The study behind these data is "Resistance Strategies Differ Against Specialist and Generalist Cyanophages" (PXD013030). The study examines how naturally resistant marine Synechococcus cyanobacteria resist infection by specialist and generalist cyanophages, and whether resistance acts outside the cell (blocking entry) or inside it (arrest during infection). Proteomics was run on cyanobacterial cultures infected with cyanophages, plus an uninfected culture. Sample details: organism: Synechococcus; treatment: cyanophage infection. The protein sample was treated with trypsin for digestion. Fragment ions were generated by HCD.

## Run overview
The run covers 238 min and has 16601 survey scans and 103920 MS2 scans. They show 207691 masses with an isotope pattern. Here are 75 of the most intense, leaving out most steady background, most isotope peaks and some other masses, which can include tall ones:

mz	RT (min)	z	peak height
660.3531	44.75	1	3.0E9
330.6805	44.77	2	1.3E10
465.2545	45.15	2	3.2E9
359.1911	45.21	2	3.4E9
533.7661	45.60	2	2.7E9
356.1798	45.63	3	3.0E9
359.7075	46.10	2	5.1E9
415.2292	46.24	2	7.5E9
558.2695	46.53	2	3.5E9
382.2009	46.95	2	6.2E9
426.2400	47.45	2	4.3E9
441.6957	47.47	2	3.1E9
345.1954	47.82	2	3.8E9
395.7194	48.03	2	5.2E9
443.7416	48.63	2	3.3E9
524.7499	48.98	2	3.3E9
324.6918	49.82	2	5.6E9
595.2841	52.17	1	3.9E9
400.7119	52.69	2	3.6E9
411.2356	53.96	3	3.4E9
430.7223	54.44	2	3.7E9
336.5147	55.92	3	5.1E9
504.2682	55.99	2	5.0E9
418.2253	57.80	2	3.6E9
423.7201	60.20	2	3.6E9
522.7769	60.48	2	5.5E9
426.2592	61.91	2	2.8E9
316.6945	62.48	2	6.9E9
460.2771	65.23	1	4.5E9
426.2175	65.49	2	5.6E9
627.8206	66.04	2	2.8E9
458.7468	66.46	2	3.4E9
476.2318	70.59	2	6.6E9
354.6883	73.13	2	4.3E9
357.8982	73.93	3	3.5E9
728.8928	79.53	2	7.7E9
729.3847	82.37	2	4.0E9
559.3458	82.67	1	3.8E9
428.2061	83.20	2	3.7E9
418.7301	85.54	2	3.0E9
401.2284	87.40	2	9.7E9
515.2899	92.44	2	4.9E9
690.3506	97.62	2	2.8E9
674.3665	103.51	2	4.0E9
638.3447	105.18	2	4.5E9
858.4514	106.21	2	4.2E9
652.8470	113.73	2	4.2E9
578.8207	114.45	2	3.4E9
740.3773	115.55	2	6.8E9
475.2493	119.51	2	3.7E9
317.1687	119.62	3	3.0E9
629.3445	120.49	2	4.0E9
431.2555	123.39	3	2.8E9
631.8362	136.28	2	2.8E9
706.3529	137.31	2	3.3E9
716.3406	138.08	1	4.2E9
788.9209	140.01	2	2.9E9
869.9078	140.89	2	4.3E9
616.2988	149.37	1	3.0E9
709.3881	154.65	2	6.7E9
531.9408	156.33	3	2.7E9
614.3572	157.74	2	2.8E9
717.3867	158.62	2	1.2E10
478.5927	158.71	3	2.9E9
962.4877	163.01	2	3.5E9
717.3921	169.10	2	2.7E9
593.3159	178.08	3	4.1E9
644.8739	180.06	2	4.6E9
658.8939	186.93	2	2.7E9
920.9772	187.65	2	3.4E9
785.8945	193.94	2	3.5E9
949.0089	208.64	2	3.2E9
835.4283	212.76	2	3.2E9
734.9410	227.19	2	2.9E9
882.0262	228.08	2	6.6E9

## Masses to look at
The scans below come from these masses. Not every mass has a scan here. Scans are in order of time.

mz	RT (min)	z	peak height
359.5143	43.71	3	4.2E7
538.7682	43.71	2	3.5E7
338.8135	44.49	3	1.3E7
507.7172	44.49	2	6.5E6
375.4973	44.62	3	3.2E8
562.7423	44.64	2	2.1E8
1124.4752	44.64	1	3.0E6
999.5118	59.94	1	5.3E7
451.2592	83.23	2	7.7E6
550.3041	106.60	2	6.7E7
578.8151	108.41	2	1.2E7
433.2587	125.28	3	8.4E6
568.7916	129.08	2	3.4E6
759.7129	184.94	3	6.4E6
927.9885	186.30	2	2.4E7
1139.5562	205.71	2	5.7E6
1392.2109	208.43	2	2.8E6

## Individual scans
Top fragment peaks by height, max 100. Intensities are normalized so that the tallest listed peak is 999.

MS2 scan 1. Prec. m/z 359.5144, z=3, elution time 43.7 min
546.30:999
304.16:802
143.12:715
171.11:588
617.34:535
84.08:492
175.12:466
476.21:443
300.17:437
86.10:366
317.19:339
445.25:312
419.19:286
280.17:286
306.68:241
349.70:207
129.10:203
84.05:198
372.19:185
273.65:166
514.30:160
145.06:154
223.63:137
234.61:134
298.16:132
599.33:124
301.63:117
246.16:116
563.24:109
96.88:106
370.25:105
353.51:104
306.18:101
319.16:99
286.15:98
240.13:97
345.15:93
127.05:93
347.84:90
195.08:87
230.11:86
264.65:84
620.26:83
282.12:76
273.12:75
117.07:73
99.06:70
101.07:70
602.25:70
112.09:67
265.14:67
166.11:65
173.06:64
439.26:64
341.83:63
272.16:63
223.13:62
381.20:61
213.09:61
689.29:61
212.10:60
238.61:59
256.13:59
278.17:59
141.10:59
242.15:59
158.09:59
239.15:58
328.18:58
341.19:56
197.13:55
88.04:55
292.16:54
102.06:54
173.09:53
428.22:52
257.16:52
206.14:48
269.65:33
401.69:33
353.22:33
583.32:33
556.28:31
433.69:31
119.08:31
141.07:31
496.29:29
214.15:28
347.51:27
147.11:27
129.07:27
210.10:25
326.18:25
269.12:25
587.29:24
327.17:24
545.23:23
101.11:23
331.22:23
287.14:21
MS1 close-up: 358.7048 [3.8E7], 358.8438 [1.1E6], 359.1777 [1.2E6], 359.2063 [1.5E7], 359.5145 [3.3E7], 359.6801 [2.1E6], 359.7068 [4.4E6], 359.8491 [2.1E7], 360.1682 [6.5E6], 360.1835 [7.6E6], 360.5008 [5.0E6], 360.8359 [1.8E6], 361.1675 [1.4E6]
Leading candidate: KQLSGSGDER
Certainty: 90%
Also possible: none found
Identified fragments:
304.16: y2
84.08: Imm-K-NH3
175.12: y1
476.21: y4
86.10: Imm-L/I
419.19: y3
84.05: Imm-E-H2O
514.30: b5
301.63: y6-H2O++
563.24: y5
370.25: b3
353.51: p-H2O+++
286.15: y2-H2O
240.13: b2-NH3
345.15: y7-H2O++
620.26: y6
282.12: y5++
273.12: y5-H2O++
101.07: Imm-Q
602.25: y6-H2O
112.09: Imm-R-NH3
439.26: b4-H2O
689.29: y7-H2O
238.61: y4++
158.09: y1-NH3
239.15: b2-H2O
88.04: Imm-D
102.06: Imm-E
257.16: b2
353.22: b3-NH3
583.32: b6-H2O
496.29: b5-H2O
210.10: y3++
545.23: y5-H2O
101.11: a1
287.14: y2-NH3

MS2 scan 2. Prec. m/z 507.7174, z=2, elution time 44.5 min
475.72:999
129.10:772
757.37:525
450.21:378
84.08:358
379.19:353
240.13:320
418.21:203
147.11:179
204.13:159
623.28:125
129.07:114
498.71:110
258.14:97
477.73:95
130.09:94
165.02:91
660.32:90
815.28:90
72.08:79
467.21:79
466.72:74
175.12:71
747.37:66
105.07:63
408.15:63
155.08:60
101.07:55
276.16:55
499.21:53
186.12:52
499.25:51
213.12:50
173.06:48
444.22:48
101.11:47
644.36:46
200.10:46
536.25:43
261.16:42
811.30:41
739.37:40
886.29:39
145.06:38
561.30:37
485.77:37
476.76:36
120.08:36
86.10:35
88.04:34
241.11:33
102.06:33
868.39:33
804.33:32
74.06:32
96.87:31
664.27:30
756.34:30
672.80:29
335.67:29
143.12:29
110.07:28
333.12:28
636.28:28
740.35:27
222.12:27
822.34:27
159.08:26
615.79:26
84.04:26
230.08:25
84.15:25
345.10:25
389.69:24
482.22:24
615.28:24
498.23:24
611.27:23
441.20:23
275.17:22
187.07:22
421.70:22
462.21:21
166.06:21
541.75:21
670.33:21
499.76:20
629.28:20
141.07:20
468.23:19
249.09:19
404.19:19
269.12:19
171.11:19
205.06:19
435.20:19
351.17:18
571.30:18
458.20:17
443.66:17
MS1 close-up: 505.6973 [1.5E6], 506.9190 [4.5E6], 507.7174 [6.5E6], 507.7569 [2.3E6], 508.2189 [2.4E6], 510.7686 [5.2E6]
Leading candidate: DGGDRYM[+15.9949]GK
Certainty: 90%
Also possible: none found
Identified fragments:
475.72: p-CH4SO++
129.10: y1-H2O
450.21: y8++
84.08: Imm-K-NH3
418.21: y8-CH4SO++
147.11: y1
204.13: y2
498.71: p-H2O++
130.09: y1-NH3
499.21: p-NH3++
186.12: y2-H2O
173.06: b2
101.11: Imm-K
811.30: b7
145.06: a2
88.04: a1
804.33: b8-CH4SO
664.27: b6
335.67: y5++
636.28: a6
230.08: b3
345.10: b4
389.69: y7-CH4SO++
441.20: y8-H2O++
421.70: y7++
670.33: y5
351.17: y3

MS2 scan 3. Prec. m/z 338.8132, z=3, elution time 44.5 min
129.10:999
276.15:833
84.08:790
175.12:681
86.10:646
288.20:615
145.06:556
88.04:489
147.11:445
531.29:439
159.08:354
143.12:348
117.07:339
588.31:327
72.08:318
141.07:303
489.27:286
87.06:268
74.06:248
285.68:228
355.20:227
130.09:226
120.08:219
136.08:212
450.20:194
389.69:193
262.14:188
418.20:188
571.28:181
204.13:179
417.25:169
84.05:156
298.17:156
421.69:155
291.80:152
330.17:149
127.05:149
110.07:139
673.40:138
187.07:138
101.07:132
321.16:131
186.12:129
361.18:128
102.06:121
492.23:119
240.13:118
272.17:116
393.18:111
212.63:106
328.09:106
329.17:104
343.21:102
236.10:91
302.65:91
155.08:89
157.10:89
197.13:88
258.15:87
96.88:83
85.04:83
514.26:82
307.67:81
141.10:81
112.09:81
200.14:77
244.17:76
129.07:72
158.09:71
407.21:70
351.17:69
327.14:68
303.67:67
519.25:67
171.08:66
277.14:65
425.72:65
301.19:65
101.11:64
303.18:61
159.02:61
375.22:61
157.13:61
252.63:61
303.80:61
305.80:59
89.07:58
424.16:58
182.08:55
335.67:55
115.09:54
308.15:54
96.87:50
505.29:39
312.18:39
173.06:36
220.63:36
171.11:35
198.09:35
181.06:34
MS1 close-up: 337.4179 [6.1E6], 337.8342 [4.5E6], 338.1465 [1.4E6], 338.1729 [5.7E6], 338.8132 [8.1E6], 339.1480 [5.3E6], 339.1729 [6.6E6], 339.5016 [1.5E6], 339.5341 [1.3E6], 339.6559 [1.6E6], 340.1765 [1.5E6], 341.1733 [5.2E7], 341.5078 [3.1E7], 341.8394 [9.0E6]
The same neutral mass as scan 2, at another charge and at about the same time. Shared peaks include that scan's b2, y1, y2, y3, y5++, y7++ and y8++.
Leading candidate: DGGDRYM[+15.9949]GK
Certainty: 90%
Also possible: none found
Identified fragments:
129.10: y1-H2O
84.08: Imm-K-NH3
145.06: a2
88.04: a1
147.11: y1
74.06: y1++
130.09: y1-NH3
136.08: Imm-Y
450.20: y8++
389.69: y7-CH4SO++
418.20: y8-CH4SO++
204.13: y2
421.69: y7++
186.12: y2-H2O
361.18: y6-CH4SO++
393.18: y6++
112.09: Imm-R-NH3
351.17: y3
303.67: y5-CH4SO++
101.11: Imm-K
335.67: y5++
173.06: b2

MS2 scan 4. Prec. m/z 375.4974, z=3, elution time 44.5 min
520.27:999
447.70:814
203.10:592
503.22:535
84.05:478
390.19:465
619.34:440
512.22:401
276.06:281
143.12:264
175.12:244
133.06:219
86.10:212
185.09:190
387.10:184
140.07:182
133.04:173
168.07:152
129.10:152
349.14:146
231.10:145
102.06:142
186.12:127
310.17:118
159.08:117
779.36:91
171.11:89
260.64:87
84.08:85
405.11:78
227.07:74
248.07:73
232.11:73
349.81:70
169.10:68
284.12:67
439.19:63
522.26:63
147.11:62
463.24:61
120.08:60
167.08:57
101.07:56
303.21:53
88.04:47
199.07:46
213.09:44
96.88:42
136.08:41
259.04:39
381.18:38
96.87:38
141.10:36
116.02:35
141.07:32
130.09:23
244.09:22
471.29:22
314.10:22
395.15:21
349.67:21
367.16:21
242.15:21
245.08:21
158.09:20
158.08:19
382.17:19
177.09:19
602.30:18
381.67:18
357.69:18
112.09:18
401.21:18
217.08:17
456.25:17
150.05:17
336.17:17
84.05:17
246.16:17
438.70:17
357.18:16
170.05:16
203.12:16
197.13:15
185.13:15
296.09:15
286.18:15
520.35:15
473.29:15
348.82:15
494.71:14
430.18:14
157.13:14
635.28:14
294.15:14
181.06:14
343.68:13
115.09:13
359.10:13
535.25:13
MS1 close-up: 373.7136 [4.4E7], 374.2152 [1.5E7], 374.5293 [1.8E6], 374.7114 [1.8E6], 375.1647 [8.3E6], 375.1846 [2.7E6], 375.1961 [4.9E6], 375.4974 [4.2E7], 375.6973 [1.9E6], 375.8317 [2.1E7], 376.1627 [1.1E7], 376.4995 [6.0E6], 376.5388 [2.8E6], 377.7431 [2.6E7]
Leading candidate: TEDC[+57.0215]VGC[+57.0215]KR
Certainty: 90%
Also possible: none found
Identified fragments:
520.27: y4
447.70: y7++
203.10: a2
503.22: y8-H2O++
84.05: Imm-E-H2O
390.19: y6++
619.34: y5
512.22: y8++
276.06: int(DC[+57.0215])
175.12: y1
387.10: int(EDC[+57.0215]-H2O)
133.04: Imm-C(cam)
231.10: b2
102.06: Imm-E
310.17: y5++
779.36: y6
260.64: y4++
84.08: Imm-K-NH3
405.11: int(EDC[+57.0215])
227.07: int(ED-H2O)
248.07: int(DC[+57.0215]-CO)
439.19: y7-NH3++
463.24: y3
303.21: y2
88.04: Imm-D
213.09: b2-H2O
245.08: int(ED)
158.09: y1-NH3
602.30: y5-NH3
381.67: y6-NH3++
112.09: Imm-R-NH3
217.08: int(ED-CO)
438.70: y7-H2O++

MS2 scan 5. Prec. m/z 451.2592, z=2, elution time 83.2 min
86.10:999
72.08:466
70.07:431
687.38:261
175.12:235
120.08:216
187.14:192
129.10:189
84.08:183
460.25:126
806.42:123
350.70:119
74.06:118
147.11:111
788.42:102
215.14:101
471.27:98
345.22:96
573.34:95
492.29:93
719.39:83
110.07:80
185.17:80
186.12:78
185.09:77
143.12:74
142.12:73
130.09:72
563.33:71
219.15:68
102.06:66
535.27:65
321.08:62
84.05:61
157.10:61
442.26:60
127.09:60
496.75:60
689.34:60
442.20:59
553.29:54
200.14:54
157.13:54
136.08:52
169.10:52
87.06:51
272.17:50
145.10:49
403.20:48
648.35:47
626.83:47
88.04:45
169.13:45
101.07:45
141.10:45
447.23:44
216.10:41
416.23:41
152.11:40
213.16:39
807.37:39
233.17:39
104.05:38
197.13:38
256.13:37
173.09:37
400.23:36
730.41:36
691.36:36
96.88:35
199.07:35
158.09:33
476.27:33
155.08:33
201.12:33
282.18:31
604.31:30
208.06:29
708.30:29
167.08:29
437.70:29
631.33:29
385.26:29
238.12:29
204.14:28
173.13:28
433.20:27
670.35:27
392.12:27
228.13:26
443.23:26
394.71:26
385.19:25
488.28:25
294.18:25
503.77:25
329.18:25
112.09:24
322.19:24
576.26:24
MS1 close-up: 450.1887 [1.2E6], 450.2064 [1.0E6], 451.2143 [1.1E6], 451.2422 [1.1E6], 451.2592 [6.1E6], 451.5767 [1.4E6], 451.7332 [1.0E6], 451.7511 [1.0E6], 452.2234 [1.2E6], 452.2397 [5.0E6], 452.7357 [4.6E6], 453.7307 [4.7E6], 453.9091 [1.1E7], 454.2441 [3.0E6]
Leading candidate: LTNLDAVR
Certainty: 99%
Also possible: none found
Identified fragments:
86.10: Imm-L/I
72.08: Imm-V
687.38: y6
175.12: y1
187.14: a2
460.25: y4
74.06: Imm-T
788.42: y7
215.14: b2
345.22: y3
573.34: y5
87.06: Imm-N
88.04: Imm-D
197.13: b2-H2O
158.09: y1-NH3
670.35: y6-NH3
329.18: b3
112.09: Imm-R-NH3

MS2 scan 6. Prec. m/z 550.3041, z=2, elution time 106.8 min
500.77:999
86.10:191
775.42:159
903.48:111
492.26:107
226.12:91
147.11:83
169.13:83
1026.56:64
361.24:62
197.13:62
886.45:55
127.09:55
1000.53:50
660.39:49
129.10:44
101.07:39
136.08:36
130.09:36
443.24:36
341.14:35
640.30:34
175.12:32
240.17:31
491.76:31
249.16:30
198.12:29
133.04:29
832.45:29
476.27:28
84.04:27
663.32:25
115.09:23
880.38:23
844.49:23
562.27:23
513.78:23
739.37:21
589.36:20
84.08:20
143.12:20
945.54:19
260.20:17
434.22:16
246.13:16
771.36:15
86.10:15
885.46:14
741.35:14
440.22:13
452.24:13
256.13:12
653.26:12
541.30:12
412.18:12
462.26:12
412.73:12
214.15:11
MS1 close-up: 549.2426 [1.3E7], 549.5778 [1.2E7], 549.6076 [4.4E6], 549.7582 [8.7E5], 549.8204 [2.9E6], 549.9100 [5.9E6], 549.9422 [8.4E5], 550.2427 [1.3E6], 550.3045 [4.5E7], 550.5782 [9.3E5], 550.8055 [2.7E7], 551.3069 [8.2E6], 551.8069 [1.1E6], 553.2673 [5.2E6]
Leading candidate: VPQDALDTIK
Certainty: 99%
Also possible: none found
Identified fragments:
500.77: y9++
86.10: Imm-L/I
775.42: y7
903.48: y8
492.26: y9-NH3++
226.12: int(PQ)
147.11: y1
169.13: a2
361.24: y3
197.13: b2
886.45: y8-NH3
1000.53: y9
660.39: y6
129.10: y1-H2O
101.07: Imm-Q
130.09: y1-NH3
443.24: y8-H2O++
341.14: int(PQD)
640.30: int(PQDALD)
491.76: y9-H2O++
198.12: int(PQ-CO)
476.27: y4
84.04: Imm-Q-NH3
739.37: b7
589.36: y5
84.08: Imm-K-NH3
260.20: y2
885.46: y8-H2O
440.22: b4
452.24: y8++
412.18: int(PQDA)

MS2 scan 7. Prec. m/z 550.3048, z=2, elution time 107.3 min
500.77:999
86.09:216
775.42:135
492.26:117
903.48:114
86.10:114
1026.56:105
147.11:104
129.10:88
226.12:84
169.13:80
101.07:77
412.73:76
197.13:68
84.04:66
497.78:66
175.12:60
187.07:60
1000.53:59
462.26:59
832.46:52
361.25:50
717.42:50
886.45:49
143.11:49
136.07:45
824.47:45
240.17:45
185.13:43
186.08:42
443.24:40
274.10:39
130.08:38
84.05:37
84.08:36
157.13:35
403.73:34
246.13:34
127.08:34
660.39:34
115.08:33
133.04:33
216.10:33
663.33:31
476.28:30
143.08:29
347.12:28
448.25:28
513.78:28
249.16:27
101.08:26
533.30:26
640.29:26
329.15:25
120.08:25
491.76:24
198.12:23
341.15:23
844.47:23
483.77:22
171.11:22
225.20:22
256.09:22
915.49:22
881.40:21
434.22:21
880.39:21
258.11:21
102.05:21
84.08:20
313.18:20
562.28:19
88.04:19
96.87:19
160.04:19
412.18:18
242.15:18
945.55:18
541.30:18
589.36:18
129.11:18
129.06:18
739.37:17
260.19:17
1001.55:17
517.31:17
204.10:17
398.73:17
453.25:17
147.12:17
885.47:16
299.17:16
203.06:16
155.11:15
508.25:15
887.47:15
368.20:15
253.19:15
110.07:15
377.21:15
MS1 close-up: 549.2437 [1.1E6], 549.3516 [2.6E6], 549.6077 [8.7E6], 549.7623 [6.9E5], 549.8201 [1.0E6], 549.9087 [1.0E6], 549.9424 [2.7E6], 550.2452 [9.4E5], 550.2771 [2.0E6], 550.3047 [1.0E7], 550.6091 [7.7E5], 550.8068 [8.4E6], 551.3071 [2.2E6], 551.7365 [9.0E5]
The same precursor as scan 6 and at about the same time. Recurring here: that scan's y3, y4, y5, y6, y7, y8, y9 and y9++.
Leading candidate: VPQDALDTIK
Certainty: 99%
Also possible: none found
Identified fragments:
500.77: y9++
86.09: Imm-L/I
775.42: y7
492.26: y9-NH3++
903.48: y8
226.12: int(PQ)
1000.53: y9
361.25: y3
886.45: y8-NH3
443.24: y8-H2O++
660.39: y6
476.28: y4
640.29: int(PQDALD)
491.76: y9-H2O++
198.12: int(PQ-CO)
341.15: int(PQD)
412.18: int(PQDA)
541.30: p-H2O++
589.36: y5
885.47: y8-H2O

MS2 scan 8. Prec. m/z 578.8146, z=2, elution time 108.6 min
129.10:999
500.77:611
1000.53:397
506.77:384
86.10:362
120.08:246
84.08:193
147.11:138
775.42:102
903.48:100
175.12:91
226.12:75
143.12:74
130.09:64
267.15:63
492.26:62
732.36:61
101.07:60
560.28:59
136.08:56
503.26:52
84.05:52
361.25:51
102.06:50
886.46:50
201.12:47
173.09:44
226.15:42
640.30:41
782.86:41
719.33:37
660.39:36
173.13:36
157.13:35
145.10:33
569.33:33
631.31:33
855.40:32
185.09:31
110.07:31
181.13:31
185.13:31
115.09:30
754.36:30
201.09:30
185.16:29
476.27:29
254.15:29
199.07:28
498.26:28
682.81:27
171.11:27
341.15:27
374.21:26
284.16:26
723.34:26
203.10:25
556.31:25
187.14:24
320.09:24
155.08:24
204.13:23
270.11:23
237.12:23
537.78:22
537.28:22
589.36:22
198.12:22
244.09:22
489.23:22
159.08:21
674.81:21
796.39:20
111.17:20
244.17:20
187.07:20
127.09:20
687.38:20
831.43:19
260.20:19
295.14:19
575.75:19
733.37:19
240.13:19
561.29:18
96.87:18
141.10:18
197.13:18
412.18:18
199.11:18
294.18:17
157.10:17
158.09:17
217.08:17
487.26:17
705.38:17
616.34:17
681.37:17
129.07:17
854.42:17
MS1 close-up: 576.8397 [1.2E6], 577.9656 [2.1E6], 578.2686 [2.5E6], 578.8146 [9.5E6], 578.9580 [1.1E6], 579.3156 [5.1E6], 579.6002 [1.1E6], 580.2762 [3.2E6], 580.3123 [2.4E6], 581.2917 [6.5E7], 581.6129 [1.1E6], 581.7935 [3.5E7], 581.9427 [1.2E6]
Compared with scan 7, the neutral mass is about 57.02 Da heavier. The peaks in common include scan 7's y3, y4, y5, y6, y7, y8, y9 and y9++.
Leading candidate: [+57.0215]-VPQDALDTIK
Certainty: 90%
Also possible: none found
Identified fragments:
129.10: a1
500.77: y9++
1000.53: y9
86.10: Imm-L/I
84.08: Imm-K-NH3
147.11: y1
775.42: y7
903.48: y8
226.12: int(PQ)
130.09: y1-NH3
492.26: y9-NH3++
101.07: Imm-Q
84.05: Imm-Q-NH3
361.25: y3
886.46: y8-NH3
226.15: a2
640.30: int(PQDALD)
660.39: y6
157.13: int(AL-CO)
185.13: int(AL)
476.27: y4
254.15: b2
199.07: int(DT-H2O)
341.15: int(PQD)
589.36: y5
198.12: int(PQ-CO)
244.09: int(QD)
159.08: int(DA-CO)
796.39: b7
187.07: int(DA)
260.20: y2
412.18: int(PQDA)
157.10: b1
217.08: int(DT)

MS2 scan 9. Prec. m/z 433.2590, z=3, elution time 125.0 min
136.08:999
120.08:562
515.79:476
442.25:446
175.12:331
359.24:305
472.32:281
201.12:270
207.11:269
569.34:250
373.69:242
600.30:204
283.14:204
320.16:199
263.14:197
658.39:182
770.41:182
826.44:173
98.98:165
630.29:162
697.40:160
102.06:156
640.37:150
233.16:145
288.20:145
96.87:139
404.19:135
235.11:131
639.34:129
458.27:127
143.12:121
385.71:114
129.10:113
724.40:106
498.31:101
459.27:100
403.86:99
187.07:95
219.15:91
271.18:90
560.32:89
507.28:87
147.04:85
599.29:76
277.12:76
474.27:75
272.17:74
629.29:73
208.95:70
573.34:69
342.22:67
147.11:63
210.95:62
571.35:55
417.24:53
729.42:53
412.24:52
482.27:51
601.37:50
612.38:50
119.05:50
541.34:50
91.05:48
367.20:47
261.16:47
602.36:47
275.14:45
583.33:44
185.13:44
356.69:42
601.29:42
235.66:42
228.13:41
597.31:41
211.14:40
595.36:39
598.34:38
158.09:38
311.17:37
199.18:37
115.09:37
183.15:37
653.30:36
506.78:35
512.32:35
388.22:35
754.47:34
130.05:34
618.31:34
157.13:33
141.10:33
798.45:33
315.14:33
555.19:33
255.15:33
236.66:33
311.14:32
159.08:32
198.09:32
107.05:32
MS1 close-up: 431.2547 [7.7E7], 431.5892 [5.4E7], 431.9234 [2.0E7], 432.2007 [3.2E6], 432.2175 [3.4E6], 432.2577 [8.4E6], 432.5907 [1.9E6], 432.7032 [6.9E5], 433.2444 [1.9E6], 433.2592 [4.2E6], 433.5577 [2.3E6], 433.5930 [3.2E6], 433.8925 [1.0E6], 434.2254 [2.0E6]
Leading candidate: IRDLAAGELALR
Certainty: 99%
Also possible: none found
Identified fragments:
175.12: y1
359.24: y3
472.32: y4
569.34: b5
658.39: y6
826.44: b8
697.40: b7
102.06: Imm-E
640.37: b6
288.20: y2
498.31: b4
271.18: y2-NH3
342.22: y3-NH3
729.42: y7
601.37: y5
612.38: a6
541.34: a5
158.09: y1-NH3
798.45: a8
236.66: y4++

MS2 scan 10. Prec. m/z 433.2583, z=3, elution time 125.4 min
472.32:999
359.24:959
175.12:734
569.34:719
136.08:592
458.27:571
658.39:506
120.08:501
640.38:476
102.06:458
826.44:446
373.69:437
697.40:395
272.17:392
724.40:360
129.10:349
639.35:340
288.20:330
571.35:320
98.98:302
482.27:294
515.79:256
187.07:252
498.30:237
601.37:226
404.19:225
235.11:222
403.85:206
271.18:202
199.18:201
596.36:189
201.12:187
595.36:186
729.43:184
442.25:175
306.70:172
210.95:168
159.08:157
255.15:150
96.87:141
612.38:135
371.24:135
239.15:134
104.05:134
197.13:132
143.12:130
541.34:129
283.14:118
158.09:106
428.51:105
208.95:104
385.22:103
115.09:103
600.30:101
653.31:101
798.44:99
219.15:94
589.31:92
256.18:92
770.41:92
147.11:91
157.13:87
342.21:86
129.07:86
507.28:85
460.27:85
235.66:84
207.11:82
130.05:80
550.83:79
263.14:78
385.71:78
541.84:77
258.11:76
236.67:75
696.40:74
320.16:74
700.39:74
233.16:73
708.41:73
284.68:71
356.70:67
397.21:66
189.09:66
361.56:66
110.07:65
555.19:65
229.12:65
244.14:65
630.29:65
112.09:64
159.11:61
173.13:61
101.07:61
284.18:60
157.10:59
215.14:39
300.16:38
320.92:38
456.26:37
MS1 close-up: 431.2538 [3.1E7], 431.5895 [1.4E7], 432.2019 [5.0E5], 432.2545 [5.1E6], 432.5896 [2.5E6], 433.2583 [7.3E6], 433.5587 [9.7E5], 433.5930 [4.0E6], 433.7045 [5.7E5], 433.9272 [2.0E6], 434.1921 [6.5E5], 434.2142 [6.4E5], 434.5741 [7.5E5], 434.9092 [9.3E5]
Same precursor as scan 9 and at about the same time. Shared peaks include that scan's y1, y2, y3, y4, y4++, y5, y6 and y7.
Leading candidate: IRDLAAGELALR
Certainty: 99%
Also possible: none found
Identified fragments:
472.32: y4
359.24: y3
175.12: y1
569.34: b5
658.39: y6
640.38: b6
102.06: Imm-E
826.44: b8
697.40: b7
288.20: y2
498.30: b4
601.37: y5
271.18: y2-NH3
729.43: y7
612.38: a6
541.34: a5
158.09: y1-NH3
385.22: b3
342.21: y3-NH3
258.11: int(AGE)
236.67: y4++
112.09: Imm-R-NH3
300.16: int(DLA)
456.26: int(RDLA)

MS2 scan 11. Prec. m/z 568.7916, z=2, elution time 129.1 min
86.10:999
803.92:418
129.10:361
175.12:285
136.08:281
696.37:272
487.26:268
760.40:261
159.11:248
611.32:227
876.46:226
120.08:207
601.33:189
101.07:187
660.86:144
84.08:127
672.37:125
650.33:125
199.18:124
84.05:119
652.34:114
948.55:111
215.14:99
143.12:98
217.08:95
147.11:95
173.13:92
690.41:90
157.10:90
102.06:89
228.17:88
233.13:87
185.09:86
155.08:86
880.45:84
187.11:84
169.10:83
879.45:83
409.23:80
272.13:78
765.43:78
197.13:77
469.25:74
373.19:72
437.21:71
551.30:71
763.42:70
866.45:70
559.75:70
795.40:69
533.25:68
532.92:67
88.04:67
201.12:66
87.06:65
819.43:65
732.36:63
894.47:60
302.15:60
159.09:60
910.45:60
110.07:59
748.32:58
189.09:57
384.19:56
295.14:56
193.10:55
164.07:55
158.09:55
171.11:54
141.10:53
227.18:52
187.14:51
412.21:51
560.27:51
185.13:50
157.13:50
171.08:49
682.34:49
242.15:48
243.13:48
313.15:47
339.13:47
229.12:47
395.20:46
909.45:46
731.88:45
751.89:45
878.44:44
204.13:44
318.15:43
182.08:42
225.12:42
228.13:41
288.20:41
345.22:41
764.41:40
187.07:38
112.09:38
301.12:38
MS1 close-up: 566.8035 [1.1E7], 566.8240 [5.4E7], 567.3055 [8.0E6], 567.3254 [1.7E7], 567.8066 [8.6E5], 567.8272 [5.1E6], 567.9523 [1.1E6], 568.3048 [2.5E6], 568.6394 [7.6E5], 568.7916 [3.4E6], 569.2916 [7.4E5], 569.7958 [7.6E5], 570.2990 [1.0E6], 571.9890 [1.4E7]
Leading candidate: YPGFAPESIR
Certainty: 99%
Also possible: none found
Identified fragments:
86.10: Imm-L/I
175.12: y1
136.08: Imm-Y
487.26: y9++
876.46: y8
120.08: Imm-F
601.33: y5
672.37: y6
84.05: Imm-E-H2O
102.06: Imm-E
233.13: a2
373.19: int(PGFA)
819.43: y7
302.15: int(PGF)
158.09: y1-NH3
318.15: b3
288.20: y2
112.09: Imm-R-NH3

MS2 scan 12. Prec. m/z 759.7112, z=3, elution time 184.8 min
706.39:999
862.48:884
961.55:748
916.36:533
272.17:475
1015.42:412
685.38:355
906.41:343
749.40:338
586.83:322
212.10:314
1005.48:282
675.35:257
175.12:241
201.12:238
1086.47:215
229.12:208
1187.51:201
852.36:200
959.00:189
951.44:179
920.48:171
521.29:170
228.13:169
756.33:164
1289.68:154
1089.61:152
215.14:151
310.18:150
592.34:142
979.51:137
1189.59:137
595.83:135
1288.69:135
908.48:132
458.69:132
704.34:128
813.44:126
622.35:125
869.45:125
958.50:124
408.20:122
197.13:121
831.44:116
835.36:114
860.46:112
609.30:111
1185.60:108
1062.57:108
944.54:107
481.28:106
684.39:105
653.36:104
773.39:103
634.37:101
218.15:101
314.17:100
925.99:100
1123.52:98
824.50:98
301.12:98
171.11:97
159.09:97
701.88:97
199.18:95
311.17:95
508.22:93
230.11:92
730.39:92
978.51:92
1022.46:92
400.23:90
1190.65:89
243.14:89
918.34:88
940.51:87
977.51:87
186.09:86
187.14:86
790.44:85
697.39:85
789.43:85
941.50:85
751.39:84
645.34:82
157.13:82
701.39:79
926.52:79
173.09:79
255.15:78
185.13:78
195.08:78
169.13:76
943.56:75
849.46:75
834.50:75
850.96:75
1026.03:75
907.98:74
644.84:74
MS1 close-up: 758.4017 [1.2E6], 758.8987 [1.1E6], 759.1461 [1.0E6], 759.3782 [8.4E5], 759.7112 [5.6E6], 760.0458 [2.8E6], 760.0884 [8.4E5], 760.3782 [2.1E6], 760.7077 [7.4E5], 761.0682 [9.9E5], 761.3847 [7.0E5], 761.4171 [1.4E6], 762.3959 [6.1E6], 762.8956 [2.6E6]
Leading candidate: NGVHIIDLVQTAVC[+57.0215]M[+15.9949]NNAYK via the M+1 peak
Certainty: 99%
Also possible: none found
Identified fragments:
862.48: b8
961.55: b9
916.36: y7
1015.42: y8
749.40: b7
586.83: b11-H2O++
1086.47: y9
1187.51: y10
852.36: y7-CH4SO
951.44: y8-CH4SO
521.29: b5
756.33: y6
1089.61: b10
310.18: y2
595.83: b11++
458.69: y7++
622.35: b12-H2O++
408.20: b4
609.30: y5
481.28: b9++
634.37: b6
1123.52: y10-CH4SO
508.22: y8++
1190.65: b11

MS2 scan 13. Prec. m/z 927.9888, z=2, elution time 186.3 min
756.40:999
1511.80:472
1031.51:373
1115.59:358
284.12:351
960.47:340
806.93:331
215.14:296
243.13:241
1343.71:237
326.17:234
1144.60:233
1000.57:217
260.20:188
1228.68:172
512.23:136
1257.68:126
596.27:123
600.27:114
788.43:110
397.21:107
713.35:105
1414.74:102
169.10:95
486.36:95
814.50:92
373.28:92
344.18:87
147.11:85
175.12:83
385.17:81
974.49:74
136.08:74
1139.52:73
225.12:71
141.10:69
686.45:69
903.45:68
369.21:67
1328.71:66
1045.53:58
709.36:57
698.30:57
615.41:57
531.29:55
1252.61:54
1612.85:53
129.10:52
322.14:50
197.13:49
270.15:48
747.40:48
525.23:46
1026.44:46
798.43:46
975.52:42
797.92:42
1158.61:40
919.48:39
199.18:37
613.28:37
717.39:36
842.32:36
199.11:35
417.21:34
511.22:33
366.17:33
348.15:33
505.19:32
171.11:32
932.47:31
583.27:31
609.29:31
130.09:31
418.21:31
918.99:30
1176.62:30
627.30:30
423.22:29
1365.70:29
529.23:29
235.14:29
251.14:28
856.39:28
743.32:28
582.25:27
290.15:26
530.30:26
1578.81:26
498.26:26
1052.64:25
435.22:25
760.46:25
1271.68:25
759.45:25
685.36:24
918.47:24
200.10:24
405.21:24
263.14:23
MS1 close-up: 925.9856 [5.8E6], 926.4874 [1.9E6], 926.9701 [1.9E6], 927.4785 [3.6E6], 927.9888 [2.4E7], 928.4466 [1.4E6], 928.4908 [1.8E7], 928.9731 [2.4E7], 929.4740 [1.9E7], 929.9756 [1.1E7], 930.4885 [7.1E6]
Leading candidate: EITPADLDADQAELILK
Certainty: 99%
Also possible: none found
Identified fragments:
756.40: y14++
1511.80: y14
1115.59: y10
284.12: int(PAD)
806.93: y15++
215.14: a2
243.13: b2
1343.71: y12
326.17: b3-H2O
1000.57: y9
260.20: y2
1228.68: y11
512.23: int(PADLD)
397.21: int(PADL)
1414.74: y13
169.10: int(PA)
486.36: y4
814.50: y7
373.28: y3
344.18: b3
147.11: y1
385.17: int(TPAD)
225.12: b2-H2O
141.10: int(PA-CO)
686.45: y6
615.41: y5
1612.85: y15
129.10: y1-H2O
270.15: int(TPA)
747.40: y14-H2O++
798.43: y15-H2O++ isotope
797.92: y15-H2O++
919.48: p-NH3++
199.11: int(TP)
171.11: int(TP-CO)
583.27: int(PADLDA)
609.29: b6-H2O
130.09: y1-NH3
918.99: p-H2O++
627.30: b6
423.22: b4-H2O
200.10: int(QA)

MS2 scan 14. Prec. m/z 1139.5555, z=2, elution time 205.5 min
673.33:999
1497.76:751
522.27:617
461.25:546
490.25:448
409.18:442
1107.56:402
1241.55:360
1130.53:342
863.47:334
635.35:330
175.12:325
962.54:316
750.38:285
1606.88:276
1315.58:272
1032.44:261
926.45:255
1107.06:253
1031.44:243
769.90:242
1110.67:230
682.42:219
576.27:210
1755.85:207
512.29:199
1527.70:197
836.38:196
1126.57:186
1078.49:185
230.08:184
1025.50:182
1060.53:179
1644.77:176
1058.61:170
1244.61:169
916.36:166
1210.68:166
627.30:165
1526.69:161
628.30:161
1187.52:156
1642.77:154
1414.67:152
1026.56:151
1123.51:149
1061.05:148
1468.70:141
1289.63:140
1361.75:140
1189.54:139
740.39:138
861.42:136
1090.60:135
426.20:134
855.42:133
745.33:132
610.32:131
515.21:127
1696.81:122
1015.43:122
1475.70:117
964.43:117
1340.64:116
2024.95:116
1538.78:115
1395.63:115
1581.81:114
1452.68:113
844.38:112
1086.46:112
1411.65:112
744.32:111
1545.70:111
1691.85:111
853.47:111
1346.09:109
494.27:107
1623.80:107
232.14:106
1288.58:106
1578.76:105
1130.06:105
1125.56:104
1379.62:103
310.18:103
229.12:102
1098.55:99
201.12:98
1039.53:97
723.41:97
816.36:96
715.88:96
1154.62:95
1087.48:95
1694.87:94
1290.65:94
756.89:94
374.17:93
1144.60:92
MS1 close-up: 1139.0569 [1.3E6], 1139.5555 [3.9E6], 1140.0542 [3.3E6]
Leading candidate: N[+0.9840]GVHIIDLVQTAVC[+57.0215]M[+15.9949]NNAYK via the M+1 peak
Certainty: 65%
Also possible: other - 35%
Identified fragments:
522.27: b5
409.18: b4
1107.56: p-CH4SO++ isotope
1130.53: p-NH3++
863.47: b8
635.35: b6
962.54: b9
750.38: b7
1315.58: y11
926.45: y16-NH3++
1107.06: p-CH4SO++
1755.85: y15
916.36: y7
1187.52: y10
1642.77: y14
1414.67: y12
1361.75: b13
1090.60: b10
1015.43: y8
1086.46: y9
1691.85: y15-CH4SO
494.27: a5
1578.76: y14-CH4SO
1130.06: p-H2O++
310.18: y2

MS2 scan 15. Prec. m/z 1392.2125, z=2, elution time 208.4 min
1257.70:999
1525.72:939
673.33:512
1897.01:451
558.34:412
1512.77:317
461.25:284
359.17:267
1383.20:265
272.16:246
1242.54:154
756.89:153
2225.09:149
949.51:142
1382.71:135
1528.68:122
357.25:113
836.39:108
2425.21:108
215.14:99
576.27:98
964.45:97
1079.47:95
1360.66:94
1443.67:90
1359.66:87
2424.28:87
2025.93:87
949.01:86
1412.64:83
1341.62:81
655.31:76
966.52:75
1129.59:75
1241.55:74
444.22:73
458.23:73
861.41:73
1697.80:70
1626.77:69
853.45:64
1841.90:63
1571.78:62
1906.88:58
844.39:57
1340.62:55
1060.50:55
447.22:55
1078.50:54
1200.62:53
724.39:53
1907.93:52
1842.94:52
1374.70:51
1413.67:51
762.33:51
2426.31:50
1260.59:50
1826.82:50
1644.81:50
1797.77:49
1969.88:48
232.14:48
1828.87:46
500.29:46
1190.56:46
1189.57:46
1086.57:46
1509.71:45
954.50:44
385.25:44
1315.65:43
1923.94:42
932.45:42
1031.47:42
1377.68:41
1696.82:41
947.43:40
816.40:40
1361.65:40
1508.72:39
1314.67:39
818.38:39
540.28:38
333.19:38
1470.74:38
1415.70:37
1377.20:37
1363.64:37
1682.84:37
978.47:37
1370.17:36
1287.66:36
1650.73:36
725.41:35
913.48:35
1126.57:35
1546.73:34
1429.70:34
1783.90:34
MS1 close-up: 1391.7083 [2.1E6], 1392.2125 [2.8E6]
Leading candidate: RSDVPVVSNPSSNADPAAVVFDAIGAAR via the M+1 peak
Certainty: 75%
Also possible: other - 25%
Identified fragments:
1257.70: y13
1525.72: b15
558.34: y6
359.17: b3
1383.20: p-NH3++
2225.09: b22
1382.71: p-H2O++
2424.28: y25
458.23: b4
1644.81: y17
954.50: b9
932.45: b19++
1508.72: b15-NH3

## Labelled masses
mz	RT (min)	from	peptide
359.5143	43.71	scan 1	KQLSGSGDER
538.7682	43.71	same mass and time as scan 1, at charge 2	KQLSGSGDER
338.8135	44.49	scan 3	DGGDRYM[+15.9949]GK
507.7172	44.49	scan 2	DGGDRYM[+15.9949]GK
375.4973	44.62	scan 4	TEDC[+57.0215]VGC[+57.0215]KR
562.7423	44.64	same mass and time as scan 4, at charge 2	TEDC[+57.0215]VGC[+57.0215]KR
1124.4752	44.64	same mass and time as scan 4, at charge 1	TEDC[+57.0215]VGC[+57.0215]KR
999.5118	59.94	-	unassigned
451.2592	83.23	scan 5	LTNLDAVR
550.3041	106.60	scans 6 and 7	VPQDALDTIK
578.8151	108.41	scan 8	[+57.0215]-VPQDALDTIK
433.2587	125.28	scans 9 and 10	IRDLAAGELALR
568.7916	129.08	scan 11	YPGFAPESIR
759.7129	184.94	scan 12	NGVHIIDLVQTAVC[+57.0215]M[+15.9949]NNAYK via the M+1 peak
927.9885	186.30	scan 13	EITPADLDADQAELILK
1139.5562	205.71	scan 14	N[+0.9840]GVHIIDLVQTAVC[+57.0215]M[+15.9949]NNAYK via the M+1 peak (uncertain)
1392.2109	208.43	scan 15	RSDVPVVSNPSSNADPAAVVFDAIGAAR via the M+1 peak (uncertain)